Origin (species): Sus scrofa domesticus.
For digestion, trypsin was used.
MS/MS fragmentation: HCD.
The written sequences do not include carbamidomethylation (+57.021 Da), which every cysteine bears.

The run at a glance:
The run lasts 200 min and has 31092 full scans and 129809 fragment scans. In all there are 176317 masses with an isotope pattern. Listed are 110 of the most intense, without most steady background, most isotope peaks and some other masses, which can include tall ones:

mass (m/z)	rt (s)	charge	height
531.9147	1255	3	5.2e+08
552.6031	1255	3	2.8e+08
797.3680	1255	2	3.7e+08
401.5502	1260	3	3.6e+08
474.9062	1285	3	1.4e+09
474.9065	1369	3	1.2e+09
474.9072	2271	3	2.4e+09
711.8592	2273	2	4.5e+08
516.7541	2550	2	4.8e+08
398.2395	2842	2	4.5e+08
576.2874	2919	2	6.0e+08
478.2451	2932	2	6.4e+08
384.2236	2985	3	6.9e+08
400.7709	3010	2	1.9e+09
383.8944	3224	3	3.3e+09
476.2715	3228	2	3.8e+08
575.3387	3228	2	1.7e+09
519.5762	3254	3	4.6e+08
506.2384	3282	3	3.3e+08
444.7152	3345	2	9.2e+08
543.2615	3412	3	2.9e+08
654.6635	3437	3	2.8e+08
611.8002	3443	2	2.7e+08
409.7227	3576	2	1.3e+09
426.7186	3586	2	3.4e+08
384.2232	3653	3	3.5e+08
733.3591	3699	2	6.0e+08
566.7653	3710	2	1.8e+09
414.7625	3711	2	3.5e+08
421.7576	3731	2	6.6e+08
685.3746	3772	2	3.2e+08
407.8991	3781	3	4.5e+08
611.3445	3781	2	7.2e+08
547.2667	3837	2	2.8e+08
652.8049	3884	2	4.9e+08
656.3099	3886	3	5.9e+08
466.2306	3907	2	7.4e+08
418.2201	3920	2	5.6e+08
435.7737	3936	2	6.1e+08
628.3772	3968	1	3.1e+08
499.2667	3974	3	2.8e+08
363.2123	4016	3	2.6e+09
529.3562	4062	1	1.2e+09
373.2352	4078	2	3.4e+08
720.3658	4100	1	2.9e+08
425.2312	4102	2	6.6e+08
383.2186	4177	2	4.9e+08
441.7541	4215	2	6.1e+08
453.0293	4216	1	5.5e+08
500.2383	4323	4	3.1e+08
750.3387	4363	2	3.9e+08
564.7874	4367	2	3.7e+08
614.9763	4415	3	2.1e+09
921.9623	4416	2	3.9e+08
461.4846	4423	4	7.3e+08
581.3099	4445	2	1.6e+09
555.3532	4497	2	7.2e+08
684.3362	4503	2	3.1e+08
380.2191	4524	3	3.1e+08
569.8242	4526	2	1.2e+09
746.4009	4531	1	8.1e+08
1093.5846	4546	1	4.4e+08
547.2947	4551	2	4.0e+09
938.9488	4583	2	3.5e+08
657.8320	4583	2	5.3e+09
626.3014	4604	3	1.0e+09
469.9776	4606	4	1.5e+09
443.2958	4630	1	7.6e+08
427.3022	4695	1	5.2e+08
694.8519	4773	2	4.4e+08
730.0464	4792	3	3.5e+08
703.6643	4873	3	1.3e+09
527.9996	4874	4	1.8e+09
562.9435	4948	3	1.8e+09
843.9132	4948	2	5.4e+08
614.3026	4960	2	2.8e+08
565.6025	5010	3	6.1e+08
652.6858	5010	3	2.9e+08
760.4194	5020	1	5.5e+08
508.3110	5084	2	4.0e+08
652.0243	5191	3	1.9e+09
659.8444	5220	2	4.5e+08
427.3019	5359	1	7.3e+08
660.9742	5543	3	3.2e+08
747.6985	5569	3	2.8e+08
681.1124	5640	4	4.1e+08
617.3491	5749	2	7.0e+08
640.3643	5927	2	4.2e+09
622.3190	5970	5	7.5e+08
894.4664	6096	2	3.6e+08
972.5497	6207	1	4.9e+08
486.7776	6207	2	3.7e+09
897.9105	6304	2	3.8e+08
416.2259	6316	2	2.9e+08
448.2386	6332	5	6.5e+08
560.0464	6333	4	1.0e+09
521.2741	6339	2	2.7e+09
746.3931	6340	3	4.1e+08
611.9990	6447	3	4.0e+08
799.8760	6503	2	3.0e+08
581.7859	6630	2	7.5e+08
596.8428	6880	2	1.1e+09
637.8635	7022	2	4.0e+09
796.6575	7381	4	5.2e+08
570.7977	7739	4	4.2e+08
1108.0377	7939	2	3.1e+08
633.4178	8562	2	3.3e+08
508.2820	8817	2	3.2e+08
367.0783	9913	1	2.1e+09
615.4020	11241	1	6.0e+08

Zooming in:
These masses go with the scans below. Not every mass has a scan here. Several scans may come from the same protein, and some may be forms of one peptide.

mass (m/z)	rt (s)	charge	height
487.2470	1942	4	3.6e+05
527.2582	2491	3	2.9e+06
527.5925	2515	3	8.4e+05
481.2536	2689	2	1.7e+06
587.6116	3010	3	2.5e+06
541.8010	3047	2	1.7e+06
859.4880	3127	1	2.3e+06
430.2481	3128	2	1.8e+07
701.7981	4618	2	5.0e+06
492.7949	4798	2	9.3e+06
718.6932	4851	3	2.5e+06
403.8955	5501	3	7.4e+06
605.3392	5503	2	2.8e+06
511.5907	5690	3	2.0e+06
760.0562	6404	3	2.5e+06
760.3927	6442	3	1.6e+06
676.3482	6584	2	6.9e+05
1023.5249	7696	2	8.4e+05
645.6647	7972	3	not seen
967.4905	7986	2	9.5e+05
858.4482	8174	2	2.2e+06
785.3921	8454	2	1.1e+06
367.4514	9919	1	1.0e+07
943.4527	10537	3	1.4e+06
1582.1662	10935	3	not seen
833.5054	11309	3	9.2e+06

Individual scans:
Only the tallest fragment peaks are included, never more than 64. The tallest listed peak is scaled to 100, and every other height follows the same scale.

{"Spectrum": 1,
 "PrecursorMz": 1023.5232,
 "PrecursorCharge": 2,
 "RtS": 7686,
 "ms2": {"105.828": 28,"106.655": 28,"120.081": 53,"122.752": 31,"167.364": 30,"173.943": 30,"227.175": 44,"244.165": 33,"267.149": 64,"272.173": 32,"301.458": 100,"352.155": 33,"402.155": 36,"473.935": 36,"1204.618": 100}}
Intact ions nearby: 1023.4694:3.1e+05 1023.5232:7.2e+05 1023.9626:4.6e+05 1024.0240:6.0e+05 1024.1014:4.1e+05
Best candidate: LLQPDFQPICASQLYPR (tentative)
From: Dynactin subunit 4 (DCTN4, A0A4X1TB62), if the peptide is right
Interpreted peaks: y10 (1204.618), imm(F) (120.081), b2 (227.175), y2 (272.173)

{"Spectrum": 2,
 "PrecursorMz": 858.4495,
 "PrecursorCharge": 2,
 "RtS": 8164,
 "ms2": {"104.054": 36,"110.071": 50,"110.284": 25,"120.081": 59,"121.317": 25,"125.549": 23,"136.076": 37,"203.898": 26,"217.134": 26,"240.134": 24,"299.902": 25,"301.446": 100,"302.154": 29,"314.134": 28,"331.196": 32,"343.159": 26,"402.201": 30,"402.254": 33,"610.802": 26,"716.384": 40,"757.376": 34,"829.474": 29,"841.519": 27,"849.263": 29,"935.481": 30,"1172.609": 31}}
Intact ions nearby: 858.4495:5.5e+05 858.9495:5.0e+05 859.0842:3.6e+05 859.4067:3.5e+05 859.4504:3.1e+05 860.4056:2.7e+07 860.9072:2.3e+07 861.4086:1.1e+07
Best candidate: LGMLEDDLLALNSPSK (fairly confident)
From: 3-hydroxyisobutyryl-CoA hydrolase (HIBCH, A0A287BBF3)
Interpreted peaks: y7 (716.384), imm(M) (104.054), y3 (331.196), y11 (1172.609), y8 (829.474), b3 (302.154)

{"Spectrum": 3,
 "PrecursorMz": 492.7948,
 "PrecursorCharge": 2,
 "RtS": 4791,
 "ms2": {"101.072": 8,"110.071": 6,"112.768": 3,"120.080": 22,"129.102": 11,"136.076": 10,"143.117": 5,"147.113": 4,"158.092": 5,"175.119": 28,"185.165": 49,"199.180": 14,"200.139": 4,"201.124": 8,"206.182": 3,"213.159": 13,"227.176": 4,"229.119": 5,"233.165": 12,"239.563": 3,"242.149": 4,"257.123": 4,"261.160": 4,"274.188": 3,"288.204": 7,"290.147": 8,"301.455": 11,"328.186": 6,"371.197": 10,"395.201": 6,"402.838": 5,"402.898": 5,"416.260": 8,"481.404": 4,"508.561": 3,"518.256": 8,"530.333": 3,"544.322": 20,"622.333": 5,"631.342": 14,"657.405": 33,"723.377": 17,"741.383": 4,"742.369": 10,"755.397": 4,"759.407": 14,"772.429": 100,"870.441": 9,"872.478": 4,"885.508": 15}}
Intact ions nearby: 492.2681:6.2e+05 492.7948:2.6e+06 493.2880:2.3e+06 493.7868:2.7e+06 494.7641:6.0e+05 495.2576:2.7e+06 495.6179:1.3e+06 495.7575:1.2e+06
Best candidate: VLDLQQIR (confident)
From: 26S proteasome non-ATPase regulatory subunit 13 (PSMD13, A0A5G2R6X9)
Interpreted peaks: y6 (772.429), a2 (185.165), y5 (657.405), y1 (175.119), y4 (544.322), y7 (885.508), b2 (213.159), internal LD-CO (201.124), imm(Q) (101.072), y3 (416.260), y2 (288.204), b3 (328.186), y1-NH3 (158.092), internal LD (229.119), internal QQ (257.123), internal LQ (242.149), y6-NH3 (755.397)
Probable co-eluting peptide: IFTNLYGR [z=2] - b2 (261.160), y3 (395.201), y5 (622.333), y6 (723.377), y7 (870.441)

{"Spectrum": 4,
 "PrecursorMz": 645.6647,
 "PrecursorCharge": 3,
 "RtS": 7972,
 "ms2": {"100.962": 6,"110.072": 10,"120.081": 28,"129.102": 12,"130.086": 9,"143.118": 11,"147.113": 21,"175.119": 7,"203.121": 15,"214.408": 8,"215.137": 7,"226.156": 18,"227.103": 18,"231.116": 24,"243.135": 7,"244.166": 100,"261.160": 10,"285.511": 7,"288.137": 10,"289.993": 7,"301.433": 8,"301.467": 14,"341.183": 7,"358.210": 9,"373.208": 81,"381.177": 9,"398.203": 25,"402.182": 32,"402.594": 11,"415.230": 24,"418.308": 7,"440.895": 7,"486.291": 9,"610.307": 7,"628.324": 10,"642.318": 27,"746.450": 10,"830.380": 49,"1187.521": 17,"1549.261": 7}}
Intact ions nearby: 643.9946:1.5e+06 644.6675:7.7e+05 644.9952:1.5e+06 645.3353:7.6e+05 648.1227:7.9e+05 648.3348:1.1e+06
Best candidate: ERLQDMGLEDLFIPEK picked at isotope +2 (fairly confident)
From: Antithrombin-III (Q7M364)
Interpreted peaks: y3 (373.208), b7 (830.380), imm(F) (120.081), b5 (642.318), y1 (147.113), y1-H2O (129.102), y6 (746.450), internal FIP (358.210), y1-NH3 (130.086), y4 (486.291)

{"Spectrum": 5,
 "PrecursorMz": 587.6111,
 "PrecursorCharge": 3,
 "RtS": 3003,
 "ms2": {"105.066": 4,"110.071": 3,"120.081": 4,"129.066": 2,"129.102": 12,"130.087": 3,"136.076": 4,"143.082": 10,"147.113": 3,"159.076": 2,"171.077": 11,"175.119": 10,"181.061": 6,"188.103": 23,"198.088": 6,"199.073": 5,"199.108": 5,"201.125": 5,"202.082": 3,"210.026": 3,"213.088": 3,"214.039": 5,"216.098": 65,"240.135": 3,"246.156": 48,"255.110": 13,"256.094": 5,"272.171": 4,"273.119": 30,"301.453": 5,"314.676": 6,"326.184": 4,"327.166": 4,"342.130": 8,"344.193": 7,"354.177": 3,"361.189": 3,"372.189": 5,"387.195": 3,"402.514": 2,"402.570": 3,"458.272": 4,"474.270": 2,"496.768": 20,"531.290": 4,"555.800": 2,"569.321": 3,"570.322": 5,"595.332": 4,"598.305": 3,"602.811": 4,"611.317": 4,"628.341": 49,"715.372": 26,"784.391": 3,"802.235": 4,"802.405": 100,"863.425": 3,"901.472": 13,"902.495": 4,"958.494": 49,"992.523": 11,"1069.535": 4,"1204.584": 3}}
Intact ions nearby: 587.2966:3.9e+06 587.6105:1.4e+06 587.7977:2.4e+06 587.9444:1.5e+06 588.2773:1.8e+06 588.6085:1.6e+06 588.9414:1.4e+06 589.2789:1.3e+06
Best candidate: SQPEDPDPNSVHSVPR (fairly confident)
From: Fibulin-2 (FBLN2, A0A8D1H447)
Interpreted peaks: b2 (216.098), a2 (188.103), y9 2+ (496.768), y9 (992.523), y1 (175.119), internal PED (342.130), b2-H2O (198.088), b2-NH3 (199.073), y5 (595.332), y11 2+ (602.811), y4 (458.272), y2 (272.171), imm(H) (110.071)
Probable co-eluting peptide: NTGVSSPGLDAR [z=2] - y2 (246.156), b3 (273.119), b4 (372.189), y4 (474.270), y5 (531.290), y6 (628.341), y7 (715.372), y8 (802.405), y9 (901.472), y10 (958.494)

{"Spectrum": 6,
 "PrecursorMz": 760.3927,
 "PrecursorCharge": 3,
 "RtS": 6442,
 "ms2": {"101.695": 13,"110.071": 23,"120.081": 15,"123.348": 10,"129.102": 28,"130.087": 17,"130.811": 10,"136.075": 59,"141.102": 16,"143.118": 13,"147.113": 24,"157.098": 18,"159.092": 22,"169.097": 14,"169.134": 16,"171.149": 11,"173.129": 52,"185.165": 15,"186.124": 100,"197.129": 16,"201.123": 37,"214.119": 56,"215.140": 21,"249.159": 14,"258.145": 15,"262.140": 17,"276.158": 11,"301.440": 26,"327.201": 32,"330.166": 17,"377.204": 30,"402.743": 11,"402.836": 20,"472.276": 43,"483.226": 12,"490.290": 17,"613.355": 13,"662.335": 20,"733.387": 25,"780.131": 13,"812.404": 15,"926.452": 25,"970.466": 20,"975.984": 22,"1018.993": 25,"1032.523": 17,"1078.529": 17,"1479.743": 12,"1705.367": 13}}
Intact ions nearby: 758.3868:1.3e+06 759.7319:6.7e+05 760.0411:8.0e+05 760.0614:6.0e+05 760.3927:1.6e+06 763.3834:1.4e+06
Best candidate: NVLVTLYERDENNNLLTEK picked at isotope +2 (fairly confident)
From: SPARC (SPARC, P20112)
Interpreted peaks: a2 (186.124), imm(Y) (136.075), b2 (214.119), internal VT-CO (173.129), y4-H2O (472.276), internal VT (201.123), b3 (327.201), y3 (377.204), y1-H2O (129.102), y15 2+ (926.452), y1 (147.113), y16 2+ (975.984), internal TL (215.140), y17 2+ (1032.523), y1-NH3 (130.087), y4 (490.290), internal TL-H2O (197.129), y2-H2O (258.145), y2 (276.158)

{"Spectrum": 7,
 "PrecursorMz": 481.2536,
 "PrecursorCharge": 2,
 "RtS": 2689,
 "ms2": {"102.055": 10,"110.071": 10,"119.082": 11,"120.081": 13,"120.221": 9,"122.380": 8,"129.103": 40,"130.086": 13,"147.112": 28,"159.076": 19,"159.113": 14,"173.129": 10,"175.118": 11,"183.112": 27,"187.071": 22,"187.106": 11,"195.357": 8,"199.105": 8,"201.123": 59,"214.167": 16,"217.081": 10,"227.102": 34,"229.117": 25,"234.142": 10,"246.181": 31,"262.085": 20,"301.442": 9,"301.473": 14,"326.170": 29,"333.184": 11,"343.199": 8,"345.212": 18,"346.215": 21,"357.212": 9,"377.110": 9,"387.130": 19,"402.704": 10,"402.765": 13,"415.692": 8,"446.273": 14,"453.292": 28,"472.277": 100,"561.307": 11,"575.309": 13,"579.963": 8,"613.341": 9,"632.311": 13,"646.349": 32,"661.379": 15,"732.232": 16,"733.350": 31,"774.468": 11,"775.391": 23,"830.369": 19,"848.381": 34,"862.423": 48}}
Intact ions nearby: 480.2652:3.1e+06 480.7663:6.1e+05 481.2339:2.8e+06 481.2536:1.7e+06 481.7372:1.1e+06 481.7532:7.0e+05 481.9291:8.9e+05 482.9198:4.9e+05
Best candidate: VSEAELASR (fairly confident)
From: Fibulin-2 (FBLN2, A0A8D1H447)
Interpreted peaks: y8 (862.423), y6 (646.349), y7 (775.391), y4 (446.273), a2 (159.113), y5 (575.309), y1 (175.118), y3 (333.184), b2 (187.106), imm(E) (102.055)

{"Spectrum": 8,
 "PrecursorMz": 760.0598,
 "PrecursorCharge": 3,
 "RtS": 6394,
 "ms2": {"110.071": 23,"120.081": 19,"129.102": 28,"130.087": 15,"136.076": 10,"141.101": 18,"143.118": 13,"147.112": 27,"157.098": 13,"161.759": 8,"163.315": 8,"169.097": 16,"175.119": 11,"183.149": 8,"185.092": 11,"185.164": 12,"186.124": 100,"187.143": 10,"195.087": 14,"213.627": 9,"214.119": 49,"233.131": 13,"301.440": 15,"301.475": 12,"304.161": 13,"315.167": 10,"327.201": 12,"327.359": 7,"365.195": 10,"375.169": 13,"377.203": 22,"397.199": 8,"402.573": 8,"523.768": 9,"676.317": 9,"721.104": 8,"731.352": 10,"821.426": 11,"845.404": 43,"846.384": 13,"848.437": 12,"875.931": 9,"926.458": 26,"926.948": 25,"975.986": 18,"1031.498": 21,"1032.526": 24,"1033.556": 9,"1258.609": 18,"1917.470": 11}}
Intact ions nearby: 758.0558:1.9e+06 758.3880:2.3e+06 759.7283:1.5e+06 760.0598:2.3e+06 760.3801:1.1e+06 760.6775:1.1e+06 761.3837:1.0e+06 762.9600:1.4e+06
Best candidate: NVLVTLYERDENNNLLTEK picked at isotope +1 (fairly confident)
From: SPARC (SPARC, P20112)
Interpreted peaks: a2 (186.124), b2 (214.119), y1-H2O (129.102), y1 (147.112), y15 2+ (926.458), y17 2+ (1032.526), y3 (377.203), y16 2+ (975.986), y1-NH3 (130.087), b3 (327.201), imm(Y) (136.076), y14 2+ (875.931)

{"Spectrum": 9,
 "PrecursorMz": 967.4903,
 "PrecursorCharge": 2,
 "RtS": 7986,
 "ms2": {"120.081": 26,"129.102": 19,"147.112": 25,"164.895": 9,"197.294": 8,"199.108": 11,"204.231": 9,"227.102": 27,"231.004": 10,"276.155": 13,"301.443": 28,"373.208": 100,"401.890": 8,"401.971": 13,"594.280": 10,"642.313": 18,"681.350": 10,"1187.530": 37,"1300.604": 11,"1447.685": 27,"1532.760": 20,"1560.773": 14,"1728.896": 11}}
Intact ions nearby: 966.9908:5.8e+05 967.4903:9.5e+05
Best candidate: ERLQDMGLEDLFIPEK picked at isotope +1 (fairly confident)
From: Antithrombin-III (Q7M364)
Interpreted peaks: y3 (373.208), b10 (1187.530), b12 (1447.685), internal PE (227.102), imm(F) (120.081), y1 (147.112), y1-H2O (129.102), b5 (642.313), b13 (1560.773), y2 (276.155), internal PE-CO (199.108), b11 (1300.604), b10 2+ (594.280)

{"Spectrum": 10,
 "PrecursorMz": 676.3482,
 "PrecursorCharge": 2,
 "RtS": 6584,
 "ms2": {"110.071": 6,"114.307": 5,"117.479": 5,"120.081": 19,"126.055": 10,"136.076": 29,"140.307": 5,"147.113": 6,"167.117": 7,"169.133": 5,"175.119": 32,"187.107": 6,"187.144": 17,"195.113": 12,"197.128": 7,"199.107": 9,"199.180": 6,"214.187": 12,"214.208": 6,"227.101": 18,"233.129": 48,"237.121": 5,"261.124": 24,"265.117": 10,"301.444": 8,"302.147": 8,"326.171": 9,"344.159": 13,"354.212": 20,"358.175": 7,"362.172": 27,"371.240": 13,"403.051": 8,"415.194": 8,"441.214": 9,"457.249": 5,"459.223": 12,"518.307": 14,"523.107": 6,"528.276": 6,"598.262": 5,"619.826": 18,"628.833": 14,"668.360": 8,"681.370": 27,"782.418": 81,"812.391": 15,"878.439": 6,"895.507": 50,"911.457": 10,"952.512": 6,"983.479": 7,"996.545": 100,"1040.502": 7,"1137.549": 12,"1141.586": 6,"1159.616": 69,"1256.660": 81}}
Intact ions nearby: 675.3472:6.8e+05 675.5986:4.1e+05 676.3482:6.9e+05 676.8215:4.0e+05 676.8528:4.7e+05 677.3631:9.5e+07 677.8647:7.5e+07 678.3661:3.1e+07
Best candidate: TLPEVLTMEYR (fairly confident)
From: 3-hydroxyisobutyryl-CoA hydrolase (HIBCH, A0A287BBF3)
Interpreted peaks: y1 (175.119), imm(Y) (136.076), a2 (187.144), y6 (812.391), y9 (1137.549), y7 (911.457), b2-H2O (197.128), y8 (1040.502), y4 (598.262)

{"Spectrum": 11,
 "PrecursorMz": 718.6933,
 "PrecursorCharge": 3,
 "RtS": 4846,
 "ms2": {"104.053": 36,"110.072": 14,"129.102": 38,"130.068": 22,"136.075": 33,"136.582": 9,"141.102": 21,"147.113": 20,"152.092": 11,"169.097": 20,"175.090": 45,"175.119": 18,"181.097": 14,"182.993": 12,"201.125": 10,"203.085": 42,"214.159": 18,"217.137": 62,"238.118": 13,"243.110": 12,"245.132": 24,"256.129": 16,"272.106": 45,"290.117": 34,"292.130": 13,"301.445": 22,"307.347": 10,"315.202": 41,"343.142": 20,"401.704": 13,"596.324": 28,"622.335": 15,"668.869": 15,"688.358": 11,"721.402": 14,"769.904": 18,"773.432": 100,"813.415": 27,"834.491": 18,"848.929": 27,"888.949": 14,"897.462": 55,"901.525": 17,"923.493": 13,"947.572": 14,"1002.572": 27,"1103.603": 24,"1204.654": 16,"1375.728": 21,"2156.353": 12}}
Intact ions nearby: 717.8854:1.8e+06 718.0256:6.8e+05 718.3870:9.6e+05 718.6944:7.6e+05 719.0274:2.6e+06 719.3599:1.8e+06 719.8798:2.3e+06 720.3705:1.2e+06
Best candidate: MASAPASYGNTTTKPMGLLSR (confident)
From: Sec1 family domain-containing protein 1 (SCFD1, A0A8D1JFD4)
Interpreted peaks: y7 (773.432), y17 2+ (897.462), a2 (175.090), b3-H2O (272.106), b2 (203.085), imm(M) (104.053), b3 (290.117), imm(Y) (136.075), y16 2+ (848.929), y15 2+ (813.415), y9 (1002.572), y10 (1103.603), y13 (1375.728), internal AP-CO (141.102), b4-H2O (343.142), internal AP (169.097), y14 2+ (769.904), y1 (175.119), y8 (901.525), internal SAP (256.129), y11 (1204.654), y17-NH3 2+ (888.949), internal SAP-H2O (238.118), y13 2+ (688.358), internal LS (201.125)

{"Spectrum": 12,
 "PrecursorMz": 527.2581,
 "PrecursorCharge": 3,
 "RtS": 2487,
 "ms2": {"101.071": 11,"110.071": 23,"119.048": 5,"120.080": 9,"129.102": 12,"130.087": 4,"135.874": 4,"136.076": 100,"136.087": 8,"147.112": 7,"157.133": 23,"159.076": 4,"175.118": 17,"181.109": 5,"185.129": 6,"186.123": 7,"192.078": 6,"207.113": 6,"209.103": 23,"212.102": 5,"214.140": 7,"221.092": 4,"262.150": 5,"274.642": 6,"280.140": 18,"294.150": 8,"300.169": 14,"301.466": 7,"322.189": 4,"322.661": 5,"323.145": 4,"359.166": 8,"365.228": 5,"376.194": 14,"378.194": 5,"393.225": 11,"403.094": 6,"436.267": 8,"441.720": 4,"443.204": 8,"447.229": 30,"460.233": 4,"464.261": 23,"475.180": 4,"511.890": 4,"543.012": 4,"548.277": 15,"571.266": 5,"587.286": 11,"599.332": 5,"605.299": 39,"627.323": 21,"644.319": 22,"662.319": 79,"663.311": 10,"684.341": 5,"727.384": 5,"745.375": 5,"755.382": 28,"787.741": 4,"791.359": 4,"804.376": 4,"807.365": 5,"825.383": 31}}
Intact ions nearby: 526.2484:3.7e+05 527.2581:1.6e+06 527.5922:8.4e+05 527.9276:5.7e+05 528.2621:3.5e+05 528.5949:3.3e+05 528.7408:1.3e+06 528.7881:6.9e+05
Best candidate: AIAHAYQYGGTANSR (confident)
From: Laminin subunit alpha-4 (A0A4X1V4N3)
Interpreted peaks: imm(Y) (136.076), y7 (662.319), y6 (605.299), y8 (825.383), y4 (447.229), b7 (755.382), a2 (157.133), internal AH (209.103), imm(H) (110.071), b5 (464.261), b6 (627.323), internal AHA (280.140), y1 (175.118), y5 (548.277), y3 (376.194), imm(Q) (101.071), b4 (393.225), y6-H2O (587.286), a5 (436.267), y6-H2O 2+ (294.150), y3-NH3 (359.166), internal AHAY (443.204), b2 (185.129), y5 2+ (274.642), y8-H2O (807.365), a7 (727.384), y7-H2O 2+ (322.661), a4 (365.228), internal AH-CO (181.109), y2 (262.150), a6 (599.332), b7 2+ (378.194), internal IAH (322.189), internal GT (159.076), internal YG (221.092)

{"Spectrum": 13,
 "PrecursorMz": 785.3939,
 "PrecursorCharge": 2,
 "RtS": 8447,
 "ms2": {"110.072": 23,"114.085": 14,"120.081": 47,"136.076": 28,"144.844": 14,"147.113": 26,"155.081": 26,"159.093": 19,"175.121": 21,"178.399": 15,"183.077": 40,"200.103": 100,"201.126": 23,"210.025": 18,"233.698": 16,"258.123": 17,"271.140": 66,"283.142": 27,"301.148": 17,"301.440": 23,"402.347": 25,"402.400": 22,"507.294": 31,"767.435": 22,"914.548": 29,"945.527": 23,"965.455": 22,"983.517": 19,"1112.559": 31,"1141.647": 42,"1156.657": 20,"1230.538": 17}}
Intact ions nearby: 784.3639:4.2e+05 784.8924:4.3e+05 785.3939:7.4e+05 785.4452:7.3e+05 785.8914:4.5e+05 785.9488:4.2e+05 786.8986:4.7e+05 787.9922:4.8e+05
Best candidate: AQAWESEFINFVK picked at isotope +1 (confident)
From: NPC intracellular cholesterol transporter 1 (NPC1, P56941)
Interpreted peaks: b2 (200.103), b3 (271.140), imm(F) (120.081), b2-NH3 (183.077), y4 (507.294), y9 (1112.559), y1 (147.113), y6 (767.435), y8 (983.517), imm(W) (159.093), internal AW (258.123)

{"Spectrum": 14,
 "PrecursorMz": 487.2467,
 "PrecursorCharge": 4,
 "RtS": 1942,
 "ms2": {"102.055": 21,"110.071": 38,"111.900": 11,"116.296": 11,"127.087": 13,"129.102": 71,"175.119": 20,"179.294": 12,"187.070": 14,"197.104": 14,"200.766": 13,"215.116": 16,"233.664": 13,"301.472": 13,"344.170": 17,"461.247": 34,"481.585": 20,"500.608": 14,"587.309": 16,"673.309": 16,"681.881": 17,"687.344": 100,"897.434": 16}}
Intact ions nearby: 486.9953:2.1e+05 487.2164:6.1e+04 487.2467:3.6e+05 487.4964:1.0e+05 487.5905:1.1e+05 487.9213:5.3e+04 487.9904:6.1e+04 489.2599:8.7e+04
Best candidate: KATEGEGSEQKIPEATNR picked at isotope +1 (tentative)
From: Antithrombin-III (Q7M364), if the peptide is right
Interpreted peaks: y6 (687.344), y4 (461.247), imm(E) (102.055), y1 (175.119), y6 2+ (344.170), b7 (673.309)

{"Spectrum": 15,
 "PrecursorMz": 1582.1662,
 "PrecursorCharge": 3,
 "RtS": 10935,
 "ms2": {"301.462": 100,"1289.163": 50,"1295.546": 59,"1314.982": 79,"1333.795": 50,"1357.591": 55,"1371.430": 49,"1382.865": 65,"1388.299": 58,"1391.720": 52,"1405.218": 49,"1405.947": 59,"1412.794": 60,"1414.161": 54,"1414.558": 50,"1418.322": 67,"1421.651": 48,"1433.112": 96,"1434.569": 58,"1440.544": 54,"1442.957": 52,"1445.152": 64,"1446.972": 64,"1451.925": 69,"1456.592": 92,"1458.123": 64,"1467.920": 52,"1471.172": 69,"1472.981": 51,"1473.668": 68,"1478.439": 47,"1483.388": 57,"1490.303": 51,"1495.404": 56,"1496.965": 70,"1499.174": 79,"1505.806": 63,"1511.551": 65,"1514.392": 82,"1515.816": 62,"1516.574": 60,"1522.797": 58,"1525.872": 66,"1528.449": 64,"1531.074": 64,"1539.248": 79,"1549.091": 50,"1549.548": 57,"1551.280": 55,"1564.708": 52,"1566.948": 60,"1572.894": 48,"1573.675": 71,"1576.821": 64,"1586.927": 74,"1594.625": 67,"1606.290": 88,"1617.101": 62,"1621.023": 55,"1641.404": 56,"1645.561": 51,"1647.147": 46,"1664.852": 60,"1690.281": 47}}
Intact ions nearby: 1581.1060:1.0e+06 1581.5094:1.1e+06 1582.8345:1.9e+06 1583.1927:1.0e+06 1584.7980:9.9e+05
Best candidate: no reliable match

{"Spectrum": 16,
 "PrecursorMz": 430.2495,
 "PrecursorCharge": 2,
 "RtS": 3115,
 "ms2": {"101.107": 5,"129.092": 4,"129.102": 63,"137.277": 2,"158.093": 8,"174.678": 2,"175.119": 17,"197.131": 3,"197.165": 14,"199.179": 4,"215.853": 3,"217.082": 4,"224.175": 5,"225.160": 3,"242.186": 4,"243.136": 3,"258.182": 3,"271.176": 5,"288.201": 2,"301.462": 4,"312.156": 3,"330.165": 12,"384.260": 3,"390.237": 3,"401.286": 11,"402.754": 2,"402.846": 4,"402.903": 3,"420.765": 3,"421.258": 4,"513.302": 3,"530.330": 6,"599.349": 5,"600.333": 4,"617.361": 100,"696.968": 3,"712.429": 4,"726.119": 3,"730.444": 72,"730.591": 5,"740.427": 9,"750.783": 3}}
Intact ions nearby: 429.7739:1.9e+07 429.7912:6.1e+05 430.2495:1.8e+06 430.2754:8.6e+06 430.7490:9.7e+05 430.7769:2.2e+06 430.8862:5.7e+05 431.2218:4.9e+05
Best candidate: ELSELLR (confident)
From: EPM2A interacting protein 1 (EPM2AIP1, A0A8D1U0M6)
Interpreted peaks: y5 (617.361), y6 (730.444), y1 (175.119), b3 (330.165), y3 (401.286), y1-NH3 (158.093), y4 (530.330), y2-NH3 (271.176), y5-H2O (599.349), y6-H2O (712.429), internal SE (217.082), y5-NH3 (600.333), y3-NH3 (384.260), b3-H2O (312.156), b2 (243.136), y4-NH3 (513.302), y2 (288.201)

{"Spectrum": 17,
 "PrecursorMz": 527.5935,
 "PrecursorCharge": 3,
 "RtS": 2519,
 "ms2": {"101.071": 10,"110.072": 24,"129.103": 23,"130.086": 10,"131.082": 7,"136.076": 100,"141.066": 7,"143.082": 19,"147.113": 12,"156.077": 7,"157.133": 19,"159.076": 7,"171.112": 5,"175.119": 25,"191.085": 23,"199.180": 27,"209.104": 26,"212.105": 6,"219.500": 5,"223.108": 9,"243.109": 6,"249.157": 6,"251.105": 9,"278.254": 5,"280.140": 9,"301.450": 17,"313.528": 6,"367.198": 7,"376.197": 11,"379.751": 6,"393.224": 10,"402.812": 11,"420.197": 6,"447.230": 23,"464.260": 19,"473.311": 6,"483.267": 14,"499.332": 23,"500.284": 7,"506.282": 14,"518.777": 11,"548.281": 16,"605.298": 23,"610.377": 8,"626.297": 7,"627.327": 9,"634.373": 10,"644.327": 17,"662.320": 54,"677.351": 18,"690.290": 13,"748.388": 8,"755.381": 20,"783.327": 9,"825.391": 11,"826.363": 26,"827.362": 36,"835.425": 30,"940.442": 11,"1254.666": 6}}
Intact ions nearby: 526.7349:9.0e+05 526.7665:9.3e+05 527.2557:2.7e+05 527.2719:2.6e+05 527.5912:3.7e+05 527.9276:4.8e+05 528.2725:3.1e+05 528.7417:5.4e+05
Best candidate: AIAHAYQYGGTANSR picked at isotope +1 (confident)
From: Laminin subunit alpha-4 (A0A4X1V4N3)
Interpreted peaks: imm(Y) (136.076), y7 (662.320), y1 (175.119), imm(H) (110.072), y6 (605.298), y4 (447.230), b7 (755.381), b5 (464.260), a2 (157.133), y5 (548.281), y8 (825.391), y3 (376.197), imm(Q) (101.071), b4 (393.224), b6 (627.327), internal AHA (280.140)

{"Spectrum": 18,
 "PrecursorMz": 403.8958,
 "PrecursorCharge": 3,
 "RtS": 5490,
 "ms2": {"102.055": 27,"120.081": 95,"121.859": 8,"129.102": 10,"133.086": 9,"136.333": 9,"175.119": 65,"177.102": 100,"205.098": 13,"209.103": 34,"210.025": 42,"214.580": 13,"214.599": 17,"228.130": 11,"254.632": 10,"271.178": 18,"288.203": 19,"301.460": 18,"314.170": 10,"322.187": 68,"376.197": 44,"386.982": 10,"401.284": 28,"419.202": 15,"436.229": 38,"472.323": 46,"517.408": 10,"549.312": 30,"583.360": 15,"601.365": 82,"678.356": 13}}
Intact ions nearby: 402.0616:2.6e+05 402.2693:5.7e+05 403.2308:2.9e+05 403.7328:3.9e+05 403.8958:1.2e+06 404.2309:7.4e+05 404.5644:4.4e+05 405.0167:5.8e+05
Best candidate: AHLPLEINFR (confident)
From: Laminin subunit alpha-4 (A0A4X1V4N3)
Interpreted peaks: imm(F) (120.081), b3 (322.187), y1 (175.119), y3 (436.229), b2 (209.103), y4 (549.312), imm(E) (102.055), y3-NH3 (419.202), y5 (678.356)

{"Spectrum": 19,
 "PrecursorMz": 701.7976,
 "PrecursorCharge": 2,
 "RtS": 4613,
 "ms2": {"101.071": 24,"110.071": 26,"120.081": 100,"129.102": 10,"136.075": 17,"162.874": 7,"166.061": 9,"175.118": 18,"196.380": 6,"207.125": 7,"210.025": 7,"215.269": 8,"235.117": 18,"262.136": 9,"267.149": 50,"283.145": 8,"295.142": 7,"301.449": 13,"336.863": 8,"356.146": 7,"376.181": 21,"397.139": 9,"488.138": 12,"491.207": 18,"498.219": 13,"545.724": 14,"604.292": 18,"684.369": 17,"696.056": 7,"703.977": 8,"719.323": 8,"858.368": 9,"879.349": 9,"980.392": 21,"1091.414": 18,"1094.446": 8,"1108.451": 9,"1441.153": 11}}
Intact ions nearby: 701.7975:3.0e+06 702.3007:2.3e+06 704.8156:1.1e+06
Best candidate: FFQTCDLDNDK (confident)
From: SPARC (SPARC, P20112)
Interpreted peaks: imm(F) (120.081), a2 (267.149), imm(Q) (101.071), y3 (376.181), y8 (980.392), y4 (491.207), y5 (604.292), y9-NH3 (1091.414), y9-H2O 2+ (545.724), y1-H2O (129.102), y9 (1108.451), y2 (262.136), y7 (879.349), y6 (719.323), b2 (295.142)

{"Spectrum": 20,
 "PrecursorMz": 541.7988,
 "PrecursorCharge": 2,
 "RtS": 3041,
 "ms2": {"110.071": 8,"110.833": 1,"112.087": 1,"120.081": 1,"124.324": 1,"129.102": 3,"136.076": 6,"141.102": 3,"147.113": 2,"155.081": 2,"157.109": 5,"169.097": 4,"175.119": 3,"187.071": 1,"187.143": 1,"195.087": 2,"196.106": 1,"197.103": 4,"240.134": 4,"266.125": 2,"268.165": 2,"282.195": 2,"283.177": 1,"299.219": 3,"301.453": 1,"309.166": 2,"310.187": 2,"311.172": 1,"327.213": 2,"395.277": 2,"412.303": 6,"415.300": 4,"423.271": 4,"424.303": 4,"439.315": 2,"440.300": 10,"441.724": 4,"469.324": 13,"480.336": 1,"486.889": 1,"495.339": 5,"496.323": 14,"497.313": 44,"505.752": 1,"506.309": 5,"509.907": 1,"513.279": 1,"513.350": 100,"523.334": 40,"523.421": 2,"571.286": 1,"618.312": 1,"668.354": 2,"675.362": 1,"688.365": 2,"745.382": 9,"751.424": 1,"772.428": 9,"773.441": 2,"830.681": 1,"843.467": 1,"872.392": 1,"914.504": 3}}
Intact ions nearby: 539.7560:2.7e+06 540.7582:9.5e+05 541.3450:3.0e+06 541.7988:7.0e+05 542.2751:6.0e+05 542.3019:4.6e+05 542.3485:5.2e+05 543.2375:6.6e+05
Best candidate: no peptide assigned

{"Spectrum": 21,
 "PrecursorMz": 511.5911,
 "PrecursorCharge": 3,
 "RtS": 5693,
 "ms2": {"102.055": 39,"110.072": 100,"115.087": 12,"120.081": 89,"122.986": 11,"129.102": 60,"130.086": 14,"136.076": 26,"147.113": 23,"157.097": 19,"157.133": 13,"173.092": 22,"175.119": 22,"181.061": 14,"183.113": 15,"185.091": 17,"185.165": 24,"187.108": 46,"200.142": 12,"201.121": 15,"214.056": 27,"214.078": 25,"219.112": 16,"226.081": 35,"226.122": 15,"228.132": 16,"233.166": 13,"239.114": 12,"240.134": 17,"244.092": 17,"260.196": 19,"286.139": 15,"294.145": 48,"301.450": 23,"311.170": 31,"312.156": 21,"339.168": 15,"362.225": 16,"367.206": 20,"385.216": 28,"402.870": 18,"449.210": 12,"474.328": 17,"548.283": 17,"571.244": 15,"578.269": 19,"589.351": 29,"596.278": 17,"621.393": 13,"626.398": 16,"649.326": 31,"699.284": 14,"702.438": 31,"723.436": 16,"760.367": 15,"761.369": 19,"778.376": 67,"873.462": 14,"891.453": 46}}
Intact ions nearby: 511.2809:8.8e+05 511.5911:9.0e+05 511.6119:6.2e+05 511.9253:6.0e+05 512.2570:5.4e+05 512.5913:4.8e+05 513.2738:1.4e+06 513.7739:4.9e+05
Best candidate: ENIADVLETYHTK (confident)
From: 3-hydroxyisobutyryl-CoA hydrolase (HIBCH, A0A287BBF3)
Interpreted peaks: imm(H) (110.072), y6 (778.376), y1-H2O (129.102), y7 (891.453), a1 (102.055), b2-H2O (226.081), y5 (649.326), y3 (385.216), imm(Y) (136.076), y1 (147.113), y3-H2O (367.206), b2 (244.092), y4 (548.283), internal ADV (286.139), y6-H2O (760.367), b3-H2O (339.168), y1-NH3 (130.086)

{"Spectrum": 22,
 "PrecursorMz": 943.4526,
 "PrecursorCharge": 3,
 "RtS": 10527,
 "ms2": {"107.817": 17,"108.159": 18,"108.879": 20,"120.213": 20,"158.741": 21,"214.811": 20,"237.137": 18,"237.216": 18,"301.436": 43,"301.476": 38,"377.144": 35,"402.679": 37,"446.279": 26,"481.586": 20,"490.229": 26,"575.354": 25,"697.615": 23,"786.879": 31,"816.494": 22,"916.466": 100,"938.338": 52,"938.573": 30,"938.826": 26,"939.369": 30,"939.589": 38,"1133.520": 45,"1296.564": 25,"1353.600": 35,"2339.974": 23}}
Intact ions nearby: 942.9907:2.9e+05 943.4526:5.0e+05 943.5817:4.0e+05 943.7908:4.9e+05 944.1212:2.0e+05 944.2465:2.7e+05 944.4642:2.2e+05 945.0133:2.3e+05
Best candidate: DFNLLEQTETLGIGYGCPEDSLISR picked at isotope +1 (fairly confident)
From: Laminin subunit alpha-4 (A0A4X1V4N3)
Interpreted peaks: y8 (916.466), y10 (1133.520), b3 (377.144), y12 (1353.600), b4 (490.229), y11 (1296.564), y5 (575.354)

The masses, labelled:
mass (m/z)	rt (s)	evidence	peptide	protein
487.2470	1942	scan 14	KATEGEGSEQKIPEATNR picked at isotope +1 (uncertain)	Antithrombin-III (Q7M364), if the peptide is right
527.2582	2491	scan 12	AIAHAYQYGGTANSR	Laminin subunit alpha-4 (A0A4X1V4N3)
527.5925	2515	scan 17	AIAHAYQYGGTANSR picked at isotope +1	Laminin subunit alpha-4 (A0A4X1V4N3)
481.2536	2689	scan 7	VSEAELASR	FBLN2
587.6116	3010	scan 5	SQPEDPDPNSVHSVPR	FBLN2
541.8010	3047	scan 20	unlabelled	-
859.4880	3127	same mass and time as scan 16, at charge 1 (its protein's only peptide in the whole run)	ELSELLR	EPM2AIP1 (rests on one peptide)
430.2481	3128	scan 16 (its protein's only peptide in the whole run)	ELSELLR	EPM2AIP1 (rests on one peptide)
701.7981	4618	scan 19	FFQTCDLDNDK	SPARC
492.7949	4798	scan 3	VLDLQQIR	PSMD13
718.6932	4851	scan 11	MASAPASYGNTTTKPMGLLSR	SCFD1
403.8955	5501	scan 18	AHLPLEINFR	Laminin subunit alpha-4 (A0A4X1V4N3)
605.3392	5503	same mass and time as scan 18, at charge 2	AHLPLEINFR	Laminin subunit alpha-4 (A0A4X1V4N3)
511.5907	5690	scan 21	ENIADVLETYHTK	HIBCH
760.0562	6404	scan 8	NVLVTLYERDENNNLLTEK picked at isotope +1	SPARC
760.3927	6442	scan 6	NVLVTLYERDENNNLLTEK picked at isotope +2	SPARC
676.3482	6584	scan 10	TLPEVLTMEYR	HIBCH
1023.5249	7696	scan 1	LLQPDFQPICASQLYPR (uncertain)	DCTN4, if the peptide is right
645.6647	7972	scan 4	ERLQDMGLEDLFIPEK picked at isotope +2	Antithrombin-III (Q7M364)
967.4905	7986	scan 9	ERLQDMGLEDLFIPEK picked at isotope +1	Antithrombin-III (Q7M364)
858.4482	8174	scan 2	LGMLEDDLLALNSPSK	HIBCH
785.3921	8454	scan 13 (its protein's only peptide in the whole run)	AQAWESEFINFVK picked at isotope +1	NPC1 (rests on one peptide)
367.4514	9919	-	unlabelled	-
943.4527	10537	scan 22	DFNLLEQTETLGIGYGCPEDSLISR picked at isotope +1	Laminin subunit alpha-4 (A0A4X1V4N3)
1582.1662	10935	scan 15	unlabelled	-
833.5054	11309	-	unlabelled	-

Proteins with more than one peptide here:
- Scans 2, 10 and 21: 3 peptides of 3-hydroxyisobutyryl-CoA hydrolase (HIBCH, A0A287BBF3). These scans cover residues 222-250 and 321-331 of its 389 residues.
- Scans 5 and 7: 2 peptides of Fibulin-2 (FBLN2, A0A8D1H447). These scans cover residues 406-421 and 567-575 of its 1221 residues.
- Scans 6, 8 and 19: 2 peptides of SPARC (SPARC, P20112). These scans cover residues 170-188 and 266-276 of its 300 residues.
- Scans 12, 17, 18 and 22: 3 peptides of Laminin subunit alpha-4 (A0A4X1V4N3). These scans cover residues 1191-1200, 1212-1236 and 1466-1480 of its 1824 residues.